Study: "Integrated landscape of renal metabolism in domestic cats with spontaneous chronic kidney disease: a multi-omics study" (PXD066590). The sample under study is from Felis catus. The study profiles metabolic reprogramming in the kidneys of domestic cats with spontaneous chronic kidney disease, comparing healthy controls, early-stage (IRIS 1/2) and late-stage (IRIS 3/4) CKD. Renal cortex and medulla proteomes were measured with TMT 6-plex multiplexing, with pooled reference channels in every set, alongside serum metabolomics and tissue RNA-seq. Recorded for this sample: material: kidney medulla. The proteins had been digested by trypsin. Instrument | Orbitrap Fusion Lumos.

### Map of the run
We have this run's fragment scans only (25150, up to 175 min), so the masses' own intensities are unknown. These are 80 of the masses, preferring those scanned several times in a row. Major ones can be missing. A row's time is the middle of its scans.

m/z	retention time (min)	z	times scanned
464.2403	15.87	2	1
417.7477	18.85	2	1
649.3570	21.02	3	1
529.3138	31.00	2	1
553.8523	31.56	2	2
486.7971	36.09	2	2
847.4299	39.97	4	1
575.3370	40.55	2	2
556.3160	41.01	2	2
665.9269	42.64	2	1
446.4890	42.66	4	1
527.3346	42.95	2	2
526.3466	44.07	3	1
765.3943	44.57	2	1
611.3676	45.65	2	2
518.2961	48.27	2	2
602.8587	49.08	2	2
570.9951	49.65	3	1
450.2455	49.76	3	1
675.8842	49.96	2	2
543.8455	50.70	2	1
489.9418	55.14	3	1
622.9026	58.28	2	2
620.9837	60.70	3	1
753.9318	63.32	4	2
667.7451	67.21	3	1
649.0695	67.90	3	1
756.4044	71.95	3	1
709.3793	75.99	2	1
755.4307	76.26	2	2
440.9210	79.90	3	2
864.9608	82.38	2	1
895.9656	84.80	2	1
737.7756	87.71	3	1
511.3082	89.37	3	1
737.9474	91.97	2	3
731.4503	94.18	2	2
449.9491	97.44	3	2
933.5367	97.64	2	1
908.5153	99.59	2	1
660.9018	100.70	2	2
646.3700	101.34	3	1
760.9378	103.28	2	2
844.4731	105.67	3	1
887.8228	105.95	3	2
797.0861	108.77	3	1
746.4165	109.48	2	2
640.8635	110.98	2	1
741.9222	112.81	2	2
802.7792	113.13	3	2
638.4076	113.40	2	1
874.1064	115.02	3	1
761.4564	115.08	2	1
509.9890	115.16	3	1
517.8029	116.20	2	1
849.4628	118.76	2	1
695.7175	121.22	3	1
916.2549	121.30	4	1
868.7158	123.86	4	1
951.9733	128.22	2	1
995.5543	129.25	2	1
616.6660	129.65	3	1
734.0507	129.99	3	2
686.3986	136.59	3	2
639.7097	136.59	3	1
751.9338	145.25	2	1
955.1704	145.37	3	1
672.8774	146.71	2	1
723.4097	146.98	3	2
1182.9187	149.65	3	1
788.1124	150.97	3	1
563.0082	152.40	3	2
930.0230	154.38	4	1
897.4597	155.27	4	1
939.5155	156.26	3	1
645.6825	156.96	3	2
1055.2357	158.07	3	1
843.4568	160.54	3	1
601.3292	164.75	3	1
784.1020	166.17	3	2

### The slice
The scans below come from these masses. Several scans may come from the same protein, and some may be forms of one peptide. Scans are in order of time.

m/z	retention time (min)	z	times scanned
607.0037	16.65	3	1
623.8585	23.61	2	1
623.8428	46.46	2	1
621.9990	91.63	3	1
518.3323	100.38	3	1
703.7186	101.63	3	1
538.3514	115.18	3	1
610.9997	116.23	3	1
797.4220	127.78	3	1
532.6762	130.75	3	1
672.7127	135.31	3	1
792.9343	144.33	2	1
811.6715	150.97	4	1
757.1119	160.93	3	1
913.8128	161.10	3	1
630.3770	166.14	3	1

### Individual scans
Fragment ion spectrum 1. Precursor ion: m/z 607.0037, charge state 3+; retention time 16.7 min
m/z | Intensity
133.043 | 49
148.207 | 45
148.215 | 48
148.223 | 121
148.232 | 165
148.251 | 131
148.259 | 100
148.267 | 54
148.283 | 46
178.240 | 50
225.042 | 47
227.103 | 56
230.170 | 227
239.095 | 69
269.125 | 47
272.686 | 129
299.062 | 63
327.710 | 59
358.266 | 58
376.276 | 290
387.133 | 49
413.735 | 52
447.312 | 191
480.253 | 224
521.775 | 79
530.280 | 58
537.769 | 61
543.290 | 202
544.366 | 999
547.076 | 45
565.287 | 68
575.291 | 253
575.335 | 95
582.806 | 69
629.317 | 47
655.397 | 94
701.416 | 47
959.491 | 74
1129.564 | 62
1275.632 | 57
Ions assigned: 230.170 -> whole tag, 272.686 -> y3 2+, 358.266 -> b1, 376.276 -> y1, 413.735 -> b7-H2O 2+, 447.312 -> y2, 480.253 -> b8 2+, 521.775 -> b9-H2O 2+, 544.366 -> y3, 565.287 -> b10-H2O 2+, 629.317 -> b11-H2O 2+, 655.397 -> y4-NH3, 959.491 -> b8, 1129.564 -> b10-H2O, 1275.632 -> b11
Peptide candidates:
1) (+229.16)-KPSGSSADTSQPAK(+229.16) | likely
2) K(+229.16)PSGSSADTSQPAK(+229.16) | long shot
Same sequence; the site is what is uncertain.
Source protein: Inter-alpha-trypsin inhibitor heavy chain 4 (ITIH4, A0ABI7XZM6), if the peptide is right

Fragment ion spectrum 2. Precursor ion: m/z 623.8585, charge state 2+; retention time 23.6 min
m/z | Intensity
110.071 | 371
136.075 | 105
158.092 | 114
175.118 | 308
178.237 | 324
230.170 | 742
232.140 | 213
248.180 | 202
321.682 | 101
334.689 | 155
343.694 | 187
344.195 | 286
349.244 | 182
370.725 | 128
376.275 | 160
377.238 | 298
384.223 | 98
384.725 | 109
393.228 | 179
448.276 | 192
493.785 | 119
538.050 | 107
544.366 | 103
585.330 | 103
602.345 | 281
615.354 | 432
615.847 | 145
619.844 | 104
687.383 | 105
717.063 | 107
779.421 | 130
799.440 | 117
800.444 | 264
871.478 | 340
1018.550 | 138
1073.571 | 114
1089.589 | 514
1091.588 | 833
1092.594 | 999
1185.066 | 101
Ions assigned: 110.071 -> imm H, 158.092 -> y1-NH3, 175.118 -> y1, 230.170 -> whole tag, 334.689 -> b4-H2O 2+, 343.694 -> b4 2+, 349.244 -> a1, 377.238 -> b1, 384.223 -> b5-H2O 2+, 393.228 -> b5 2+, 448.276 -> b2, 585.330 -> b3, 799.440 -> y7
Peptide candidates:
1) (+229.16)-FAHTVVTSR | near certain
Source protein: Inter-alpha-trypsin inhibitor heavy chain 4 (ITIH4, A0ABI7XZM6)

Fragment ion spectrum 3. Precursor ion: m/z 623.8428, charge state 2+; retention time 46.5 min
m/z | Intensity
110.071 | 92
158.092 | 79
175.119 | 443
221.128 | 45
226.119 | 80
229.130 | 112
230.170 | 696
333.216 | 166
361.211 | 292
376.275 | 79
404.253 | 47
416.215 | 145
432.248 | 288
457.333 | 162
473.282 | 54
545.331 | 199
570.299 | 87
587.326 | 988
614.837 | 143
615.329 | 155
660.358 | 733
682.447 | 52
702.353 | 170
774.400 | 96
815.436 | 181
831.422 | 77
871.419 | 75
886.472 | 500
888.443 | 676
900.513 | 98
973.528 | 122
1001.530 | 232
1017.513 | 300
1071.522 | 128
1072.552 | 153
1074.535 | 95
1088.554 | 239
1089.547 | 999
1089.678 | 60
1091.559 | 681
Ions assigned: 158.092 -> y1-NH3, 175.119 -> y1, 229.130 -> y2-NH3, 230.170 -> whole tag, 333.216 -> a1, 361.211 -> b1, 404.253 -> a2, 432.248 -> b2, 473.282 -> y5, 545.331 -> b3, 570.299 -> y6-NH3, 587.326 -> y6, 614.837 -> precursor-H2O 2+, 615.329 -> precursor-NH3 2+, 660.358 -> b4, 702.353 -> y7, 774.400 -> b5, 815.436 -> y8, 831.422 -> b6, 871.419 -> b7-NH3, 886.472 -> y9, 888.443 -> b7, 973.528 -> a8, 1001.530 -> b8
Peptide candidates:
1) (+229.16)-MALDNGGLAR | near certain
Source protein: Inter-alpha-trypsin inhibitor heavy chain 4 (ITIH4, A0ABI7XZM6)

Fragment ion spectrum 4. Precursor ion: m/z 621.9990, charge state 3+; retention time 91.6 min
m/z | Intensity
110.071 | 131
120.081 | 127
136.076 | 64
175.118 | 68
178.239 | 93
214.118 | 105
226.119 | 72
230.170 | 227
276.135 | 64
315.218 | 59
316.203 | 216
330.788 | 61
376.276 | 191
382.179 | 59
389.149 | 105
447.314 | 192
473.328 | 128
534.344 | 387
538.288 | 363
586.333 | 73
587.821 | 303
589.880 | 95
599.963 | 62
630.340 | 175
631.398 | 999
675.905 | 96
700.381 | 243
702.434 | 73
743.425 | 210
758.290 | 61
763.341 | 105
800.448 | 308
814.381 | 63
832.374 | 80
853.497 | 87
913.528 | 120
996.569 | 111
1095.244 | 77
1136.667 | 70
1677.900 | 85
Ions assigned: 120.081 -> imm F, 230.170 -> whole tag, 316.203 -> y4 2+, 376.276 -> y1, 389.149 -> b3, 447.314 -> y2, 534.344 -> y3, 631.398 -> y4, 702.434 -> y5, 763.341 -> b6
Peptide candidates:
1) MEQFQVSVNVAPSAK(+229.16) | near certain
Source protein: Inter-alpha-trypsin inhibitor heavy chain 4 (ITIH4, A0ABI7XZM6)

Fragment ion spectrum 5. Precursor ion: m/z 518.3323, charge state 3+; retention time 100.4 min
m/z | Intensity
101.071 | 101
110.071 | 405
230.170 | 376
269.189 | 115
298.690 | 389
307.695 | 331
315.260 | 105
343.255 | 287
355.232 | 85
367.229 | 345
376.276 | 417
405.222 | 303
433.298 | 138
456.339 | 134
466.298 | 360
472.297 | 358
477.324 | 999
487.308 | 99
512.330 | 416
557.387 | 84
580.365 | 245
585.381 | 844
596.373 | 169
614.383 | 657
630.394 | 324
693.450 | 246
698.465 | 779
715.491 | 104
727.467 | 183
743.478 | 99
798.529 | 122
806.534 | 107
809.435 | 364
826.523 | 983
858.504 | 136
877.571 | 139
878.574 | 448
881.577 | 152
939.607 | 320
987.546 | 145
Ions assigned: 101.071 -> imm Q, 110.071 -> imm H, 230.170 -> whole tag, 298.690 -> y3-H2O 2+, 307.695 -> y3 2+, 315.260 -> a1, 343.255 -> b1, 355.232 -> y4-H2O 2+, 376.276 -> y1, 472.297 -> b2, 477.324 -> y2, 512.330 -> precursor-H2O 3+, 557.387 -> a3, 585.381 -> b3, 596.373 -> y3-H2O, 614.383 -> y3, 698.465 -> b4, 727.467 -> y4, 798.529 -> a5, 826.523 -> b5, 939.607 -> b6
Peptide candidates:
1) (+229.16)-LEILQIHTK(+229.16) | near certain
Source protein: Transitional endoplasmic reticulum ATPase (VCP, A0ABI7XMA1)
Likely also present: (+229.16)-HVVEDLITQIR, 3+, precursor 517.97. Ions: 466.298 -> b2, 630.394 -> y5, 743.478 -> y6, 809.435 -> b5, 858.504 -> y7, 987.546 -> y8

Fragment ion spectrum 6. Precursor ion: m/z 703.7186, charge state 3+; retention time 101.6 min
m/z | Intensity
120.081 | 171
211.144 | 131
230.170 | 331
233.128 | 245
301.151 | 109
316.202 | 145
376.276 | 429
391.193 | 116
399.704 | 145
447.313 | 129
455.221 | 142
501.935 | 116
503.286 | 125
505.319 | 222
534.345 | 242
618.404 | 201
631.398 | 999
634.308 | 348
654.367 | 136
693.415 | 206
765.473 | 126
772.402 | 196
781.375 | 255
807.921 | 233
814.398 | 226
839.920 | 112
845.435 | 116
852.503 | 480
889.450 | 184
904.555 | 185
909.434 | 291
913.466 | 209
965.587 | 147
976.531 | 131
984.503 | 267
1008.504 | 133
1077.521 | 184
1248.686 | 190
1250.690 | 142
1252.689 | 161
Compared with scan 4, this peptide measures about 245.16 Da heavier. Shared peaks include that scan's y1, y2, y3, y4 and y4 2+. Shifted by that mass: that scan's b3 to 634.308, b6 to 1008.504.
Ions assigned: 120.081 -> imm F, 230.170 -> whole tag, 301.151 -> int(SVN), 316.202 -> y4 2+, 376.276 -> y1, 447.313 -> y2, 534.345 -> y3, 631.398 -> y4, 634.308 -> b3, 781.375 -> b4, 845.435 -> b5-CH4SO, 909.434 -> b5, 1008.504 -> b6, 1077.521 -> b7-H2O
Peptide candidates:
1) (+229.16)-M(+15.99)EQFQVSVNVAPSAK(+229.16) | near certain
Source protein: Inter-alpha-trypsin inhibitor heavy chain 4 (ITIH4, A0ABI7XZM6)

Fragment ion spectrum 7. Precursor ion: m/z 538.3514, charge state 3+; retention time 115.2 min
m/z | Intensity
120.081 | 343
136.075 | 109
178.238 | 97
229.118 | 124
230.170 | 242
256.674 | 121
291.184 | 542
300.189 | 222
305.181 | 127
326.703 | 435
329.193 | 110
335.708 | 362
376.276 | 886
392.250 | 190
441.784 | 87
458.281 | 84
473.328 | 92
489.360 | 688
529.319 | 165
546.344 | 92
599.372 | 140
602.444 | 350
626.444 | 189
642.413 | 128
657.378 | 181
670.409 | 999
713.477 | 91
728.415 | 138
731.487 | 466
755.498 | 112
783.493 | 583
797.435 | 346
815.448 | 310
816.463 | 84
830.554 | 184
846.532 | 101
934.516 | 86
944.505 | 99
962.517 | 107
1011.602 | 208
Ions assigned: 230.170 -> whole tag, 376.276 -> y1, 392.250 -> b5 2+, 441.784 -> b6 2+, 489.360 -> y2, 602.444 -> y3, 670.409 -> int(SPK(+229.16)Q), 713.477 -> y4-H2O, 731.487 -> y4, 755.498 -> a5, 783.493 -> b5, 830.554 -> y5, 1011.602 -> b7
Peptide candidates:
1) LSPK(+229.16)QVEILK(+229.16) | near certain
Source protein: Unconventional myosin-Ia (MYO1A, A0ABI7Y613)

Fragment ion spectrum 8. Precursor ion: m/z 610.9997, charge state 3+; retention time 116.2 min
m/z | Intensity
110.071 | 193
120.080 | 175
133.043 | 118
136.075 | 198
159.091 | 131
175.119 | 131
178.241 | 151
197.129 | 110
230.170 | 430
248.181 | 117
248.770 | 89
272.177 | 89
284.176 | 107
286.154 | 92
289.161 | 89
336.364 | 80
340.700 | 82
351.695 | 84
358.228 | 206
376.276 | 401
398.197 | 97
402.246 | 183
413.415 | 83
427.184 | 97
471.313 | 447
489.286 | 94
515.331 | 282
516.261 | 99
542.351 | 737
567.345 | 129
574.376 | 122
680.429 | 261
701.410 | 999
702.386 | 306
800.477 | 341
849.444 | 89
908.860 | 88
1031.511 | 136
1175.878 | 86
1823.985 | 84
Ions assigned: 133.043 -> imm C(cam), 159.091 -> imm W, 175.119 -> y1, 230.170 -> whole tag, 286.154 -> int(VW), 289.161 -> y2, 358.228 -> b2, 402.246 -> y3, 471.313 -> b3, 515.331 -> y4, 542.351 -> b4, 701.410 -> y5, 702.386 -> b5, 800.477 -> y6, 1031.511 -> b8
Peptide candidates:
1) (+229.16)-GALAC(+57.02)SNQVWILNR | near certain
Source protein: Aminopeptidase N (ANPEP, P79171)

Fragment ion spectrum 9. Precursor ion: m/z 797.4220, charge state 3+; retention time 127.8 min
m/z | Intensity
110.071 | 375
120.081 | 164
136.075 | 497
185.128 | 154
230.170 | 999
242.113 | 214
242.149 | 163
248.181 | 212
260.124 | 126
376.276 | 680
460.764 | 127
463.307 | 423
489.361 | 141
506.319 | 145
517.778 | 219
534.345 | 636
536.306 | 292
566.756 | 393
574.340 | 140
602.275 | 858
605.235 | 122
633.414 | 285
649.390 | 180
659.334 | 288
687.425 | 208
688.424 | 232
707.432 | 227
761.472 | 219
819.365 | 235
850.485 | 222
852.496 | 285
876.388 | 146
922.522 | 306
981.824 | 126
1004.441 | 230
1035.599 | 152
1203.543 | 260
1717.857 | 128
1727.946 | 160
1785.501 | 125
Ions assigned: 230.170 -> whole tag, 376.276 -> y1, 463.307 -> y2, 534.345 -> y3, 633.414 -> y4, 659.334 -> b3, 761.472 -> y5, 819.365 -> b4, 876.388 -> b5, 1004.441 -> b6, 1203.543 -> b8
Peptide candidates:
1) (+229.16)-NWEC(+57.02)GQQALAEIQVASK(+229.16) | near certain
Source protein: Retinol dehydrogenase 12 (LOC109498222, A0ABI7YF18)

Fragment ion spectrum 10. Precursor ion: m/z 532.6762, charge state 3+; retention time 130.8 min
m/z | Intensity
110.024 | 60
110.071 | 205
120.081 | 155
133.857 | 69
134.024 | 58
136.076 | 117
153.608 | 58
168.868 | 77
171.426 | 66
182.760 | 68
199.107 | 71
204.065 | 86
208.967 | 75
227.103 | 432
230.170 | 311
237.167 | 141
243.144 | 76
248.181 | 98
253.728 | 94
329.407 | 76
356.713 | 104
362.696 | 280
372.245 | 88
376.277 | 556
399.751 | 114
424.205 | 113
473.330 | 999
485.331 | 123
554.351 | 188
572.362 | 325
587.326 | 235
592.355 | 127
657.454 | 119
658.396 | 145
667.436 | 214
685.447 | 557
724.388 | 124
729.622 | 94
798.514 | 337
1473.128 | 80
Ions assigned: 199.107 -> int(PE-CO), 227.103 -> int(PE), 230.170 -> whole tag, 237.167 -> y2 2+, 372.245 -> b2, 376.277 -> y1, 399.751 -> y5 2+, 473.330 -> y2, 485.331 -> b3, 554.351 -> b4-H2O, 572.362 -> b4, 657.454 -> a5, 667.436 -> b5-H2O, 685.447 -> b5, 798.514 -> precursor 2+
Peptide candidates:
1) (+229.16)-AAISLIPEVPK(+229.16) | near certain
Source protein: VPS35 endosomal protein-sorting factor-like (VPS35L, A0ABI7ZDQ0)

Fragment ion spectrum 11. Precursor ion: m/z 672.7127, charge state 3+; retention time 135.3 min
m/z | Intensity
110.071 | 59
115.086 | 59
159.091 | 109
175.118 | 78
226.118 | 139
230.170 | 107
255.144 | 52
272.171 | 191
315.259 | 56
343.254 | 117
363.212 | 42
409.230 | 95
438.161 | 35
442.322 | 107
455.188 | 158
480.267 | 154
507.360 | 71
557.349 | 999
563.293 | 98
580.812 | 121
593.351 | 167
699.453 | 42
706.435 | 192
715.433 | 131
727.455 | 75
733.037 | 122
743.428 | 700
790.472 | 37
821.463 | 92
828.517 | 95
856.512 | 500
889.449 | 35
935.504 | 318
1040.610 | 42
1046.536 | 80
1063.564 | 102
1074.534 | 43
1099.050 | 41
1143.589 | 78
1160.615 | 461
Ions assigned: 110.071 -> imm H, 159.091 -> imm W, 175.118 -> y1, 226.118 -> int(PQ), 230.170 -> whole tag, 255.144 -> y2-NH3, 272.171 -> y2, 315.259 -> a1, 343.254 -> b1, 409.230 -> y3, 442.322 -> b2, 455.188 -> int(PQND), 480.267 -> y4, 557.349 -> b3, 580.812 -> y10 2+, 593.351 -> y5, 706.435 -> y6, 715.433 -> a4, 743.428 -> b4, 821.463 -> y7, 828.517 -> a5, 856.512 -> b5, 935.504 -> y8, 1046.536 -> y9-NH3, 1063.564 -> y9, 1143.589 -> y10-NH3, 1160.615 -> y10
Peptide candidates:
1) (+229.16)-IVDWLPQNDLLAHPR | near certain
Source protein: glucuronosyltransferase (UGT3A2, A0ABI7Y1P7)

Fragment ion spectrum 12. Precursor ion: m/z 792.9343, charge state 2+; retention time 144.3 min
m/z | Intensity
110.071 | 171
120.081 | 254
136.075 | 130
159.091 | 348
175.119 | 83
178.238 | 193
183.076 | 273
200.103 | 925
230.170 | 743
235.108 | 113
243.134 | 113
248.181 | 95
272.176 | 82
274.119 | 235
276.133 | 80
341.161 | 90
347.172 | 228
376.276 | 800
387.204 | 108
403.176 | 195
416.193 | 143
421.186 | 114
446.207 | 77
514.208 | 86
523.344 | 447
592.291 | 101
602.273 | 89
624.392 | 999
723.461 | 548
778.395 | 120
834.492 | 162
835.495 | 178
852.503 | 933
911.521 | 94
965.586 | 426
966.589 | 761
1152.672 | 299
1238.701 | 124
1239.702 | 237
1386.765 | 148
Ions assigned: 120.081 -> imm F, 159.091 -> imm W, 183.076 -> b2-NH3, 200.103 -> b2, 230.170 -> whole tag, 235.108 -> int(FS), 243.134 -> int(IE), 274.119 -> int(SW), 276.133 -> int(QF), 347.172 -> b3, 376.276 -> y1, 387.204 -> int(SWI), 403.176 -> int(FSW-H2O), 416.193 -> b4-H2O, 421.186 -> int(FSW), 523.344 -> y2, 602.273 -> b5-H2O, 624.392 -> y3, 723.461 -> y4, 834.492 -> y5-H2O, 852.503 -> y5, 965.586 -> y6, 1238.701 -> y8
Peptide candidates:
1) AQFSWIEVTFK(+229.16) | near certain
Source protein: Inter-alpha-trypsin inhibitor heavy chain 4 (ITIH4, A0ABI7XZM6)

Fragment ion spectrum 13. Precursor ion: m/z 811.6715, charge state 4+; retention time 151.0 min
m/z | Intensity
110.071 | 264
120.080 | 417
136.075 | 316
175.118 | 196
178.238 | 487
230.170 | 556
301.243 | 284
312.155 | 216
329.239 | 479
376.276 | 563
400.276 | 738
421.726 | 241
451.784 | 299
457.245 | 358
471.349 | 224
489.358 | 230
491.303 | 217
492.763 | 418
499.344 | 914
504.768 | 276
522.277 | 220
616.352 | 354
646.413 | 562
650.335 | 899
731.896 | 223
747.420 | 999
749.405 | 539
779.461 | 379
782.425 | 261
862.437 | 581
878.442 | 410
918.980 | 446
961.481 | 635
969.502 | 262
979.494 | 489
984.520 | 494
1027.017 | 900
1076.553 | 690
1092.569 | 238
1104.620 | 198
Ions assigned: 136.075 -> imm Y, 175.118 -> y1, 230.170 -> whole tag, 451.784 -> y5 2+, 522.277 -> b2, 650.335 -> b3, 731.896 -> y10 2+, 749.405 -> b4, 782.425 -> y11 2+, 862.437 -> y12 2+, 878.442 -> b5, 918.980 -> y13 2+, 961.481 -> b6-H2O, 969.502 -> y14 2+, 979.494 -> b6, 1027.017 -> y15 2+, 1076.553 -> y16 2+, 1092.569 -> b7, 1104.620 -> y7
Peptide candidates:
1) (+229.16)-EYQVETIVDTLC(+57.02)TNMLSDK(+229.16)EQLR | near certain
Source protein: TATA-binding protein interacting (TIP20) domain-containing protein (CAND1, A0ABI7XIP5)

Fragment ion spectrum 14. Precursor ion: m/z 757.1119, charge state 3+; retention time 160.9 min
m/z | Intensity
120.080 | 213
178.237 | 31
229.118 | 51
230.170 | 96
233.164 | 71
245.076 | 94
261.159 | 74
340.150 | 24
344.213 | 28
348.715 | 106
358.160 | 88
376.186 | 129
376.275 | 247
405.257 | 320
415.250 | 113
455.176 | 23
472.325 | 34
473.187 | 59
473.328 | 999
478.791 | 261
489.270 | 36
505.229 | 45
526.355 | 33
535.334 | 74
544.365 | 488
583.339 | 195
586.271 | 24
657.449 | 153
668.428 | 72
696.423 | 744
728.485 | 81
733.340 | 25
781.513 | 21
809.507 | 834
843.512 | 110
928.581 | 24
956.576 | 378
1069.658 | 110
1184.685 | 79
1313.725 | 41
Ions assigned: 120.080 -> imm F, 229.118 -> int(ID), 230.170 -> whole tag, 233.164 -> int(IF-CO), 245.076 -> int(DE), 261.159 -> int(IF), 340.150 -> int(IDE-H2O), 344.213 -> b1, 358.160 -> int(IDE), 376.186 -> int(FID), 376.275 -> y1, 415.250 -> b2, 473.187 -> int(DELD), 473.328 -> y2, 489.270 -> int(IFID), 505.229 -> int(FIDE), 526.355 -> y3-H2O, 544.365 -> y3, 583.339 -> b4, 657.449 -> y4, 668.428 -> a5, 696.423 -> b5, 728.485 -> y5, 781.513 -> a6, 809.507 -> b6, 843.512 -> y6, 928.581 -> a7, 956.576 -> b7, 1069.658 -> b8, 1184.685 -> b9, 1313.725 -> b10
Peptide candidates:
1) (+229.16)-NAPAIIFIDELDAIAPK(+229.16) | near certain
Source protein: Transitional endoplasmic reticulum ATPase (VCP, A0ABI7XMA1)

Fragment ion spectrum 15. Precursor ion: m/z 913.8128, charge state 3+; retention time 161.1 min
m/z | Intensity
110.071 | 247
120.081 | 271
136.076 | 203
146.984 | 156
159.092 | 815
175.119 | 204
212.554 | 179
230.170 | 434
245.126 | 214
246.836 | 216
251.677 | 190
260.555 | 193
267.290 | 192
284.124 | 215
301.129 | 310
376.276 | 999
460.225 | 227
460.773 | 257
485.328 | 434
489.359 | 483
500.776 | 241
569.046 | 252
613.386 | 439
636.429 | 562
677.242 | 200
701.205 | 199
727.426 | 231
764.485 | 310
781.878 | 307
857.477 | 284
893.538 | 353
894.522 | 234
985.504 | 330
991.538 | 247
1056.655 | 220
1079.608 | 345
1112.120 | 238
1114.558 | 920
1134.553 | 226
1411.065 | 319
Ions assigned: 120.081 -> imm F, 159.092 -> imm W, 230.170 -> whole tag, 301.129 -> int(WN), 376.276 -> y1, 485.328 -> b3, 489.359 -> y2, 613.386 -> b4, 636.429 -> y3, 727.426 -> b6, 764.485 -> y4, 893.538 -> y5, 985.504 -> b8, 1079.608 -> y6, 1114.558 -> b9
Peptide candidates:
1) (+229.16)-AIAQGGEEEWNFVWEQFLK(+229.16) | near certain
Source protein: Aminopeptidase N (ANPEP, P79171)

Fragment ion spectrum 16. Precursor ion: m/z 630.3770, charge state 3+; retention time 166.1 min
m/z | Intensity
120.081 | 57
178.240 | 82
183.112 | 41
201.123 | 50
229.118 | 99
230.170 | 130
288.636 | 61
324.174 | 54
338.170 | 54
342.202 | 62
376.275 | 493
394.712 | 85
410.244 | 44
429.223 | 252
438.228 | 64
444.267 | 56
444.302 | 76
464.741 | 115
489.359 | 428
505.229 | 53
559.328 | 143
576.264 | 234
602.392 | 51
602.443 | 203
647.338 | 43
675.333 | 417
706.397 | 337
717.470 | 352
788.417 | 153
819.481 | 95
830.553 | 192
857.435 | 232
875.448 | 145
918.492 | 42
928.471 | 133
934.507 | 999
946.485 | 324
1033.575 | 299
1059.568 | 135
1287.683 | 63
Ions assigned: 183.112 -> int(LS-H2O), 201.123 -> int(LS), 229.118 -> int(ID), 230.170 -> whole tag, 342.202 -> int(IID), 376.275 -> y1, 489.359 -> y2, 505.229 -> b2, 576.264 -> b3, 602.443 -> y3, 647.338 -> a4, 675.333 -> b4, 717.470 -> y4, 788.417 -> b5, 830.553 -> y5, 857.435 -> b6-H2O, 875.448 -> b6, 918.492 -> a7, 928.471 -> b7-H2O, 946.485 -> b7, 1059.568 -> b8, 1287.683 -> b10
Peptide candidates:
1) (+229.16)-DC(+57.02)AVLSAIIDLIK(+229.16) | near certain
Source protein: RNA helicase (DHX36, A0ABI7WSS7)

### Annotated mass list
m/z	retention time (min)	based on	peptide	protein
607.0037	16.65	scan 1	(+229.16)-KPSGSSADTSQPAK(+229.16) (uncertain)	ITIH4, if the peptide is right
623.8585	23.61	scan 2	(+229.16)-FAHTVVTSR	ITIH4
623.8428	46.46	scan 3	(+229.16)-MALDNGGLAR	ITIH4
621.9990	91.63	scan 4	MEQFQVSVNVAPSAK(+229.16)	ITIH4
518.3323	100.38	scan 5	(+229.16)-LEILQIHTK(+229.16)	VCP
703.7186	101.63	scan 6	(+229.16)-M(+15.99)EQFQVSVNVAPSAK(+229.16)	ITIH4
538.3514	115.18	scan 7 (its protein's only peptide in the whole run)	LSPK(+229.16)QVEILK(+229.16)	MYO1A (rests on one peptide)
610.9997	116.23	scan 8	(+229.16)-GALAC(+57.02)SNQVWILNR	ANPEP
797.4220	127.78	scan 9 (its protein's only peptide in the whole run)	(+229.16)-NWEC(+57.02)GQQALAEIQVASK(+229.16)	Retinol dehydrogenase 12 (A0ABI7YF18) (rests on one peptide)
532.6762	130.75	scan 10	(+229.16)-AAISLIPEVPK(+229.16)	VPS35L
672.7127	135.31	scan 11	(+229.16)-IVDWLPQNDLLAHPR	UGT3A2
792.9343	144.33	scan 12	AQFSWIEVTFK(+229.16)	ITIH4
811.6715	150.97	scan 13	(+229.16)-EYQVETIVDTLC(+57.02)TNMLSDK(+229.16)EQLR	CAND1
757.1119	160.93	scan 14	(+229.16)-NAPAIIFIDELDAIAPK(+229.16)	VCP
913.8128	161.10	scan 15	(+229.16)-AIAQGGEEEWNFVWEQFLK(+229.16)	ANPEP
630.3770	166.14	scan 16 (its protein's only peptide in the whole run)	(+229.16)-DC(+57.02)AVLSAIIDLIK(+229.16)	DHX36 (rests on one peptide)

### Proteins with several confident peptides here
- Scans 2, 3, 4, 6 and 12: 4 peptides of Inter-alpha-trypsin inhibitor heavy chain 4 (ITIH4, A0ABI7XZM6). These scans cover residues 103-111, 180-194, 483-492 and 836-846 of its 988 residues. Scan 1 may belong here too.
- Scans 5 and 14: 2 peptides of Transitional endoplasmic reticulum ATPase (VCP, A0ABI7XMA1). These scans cover residues 296-312 and 378-386 of its 747 residues.
- Scans 8 and 15: 2 peptides of Aminopeptidase N (ANPEP, P79171). These scans cover residues 801-819 and 831-844 of its 967 residues.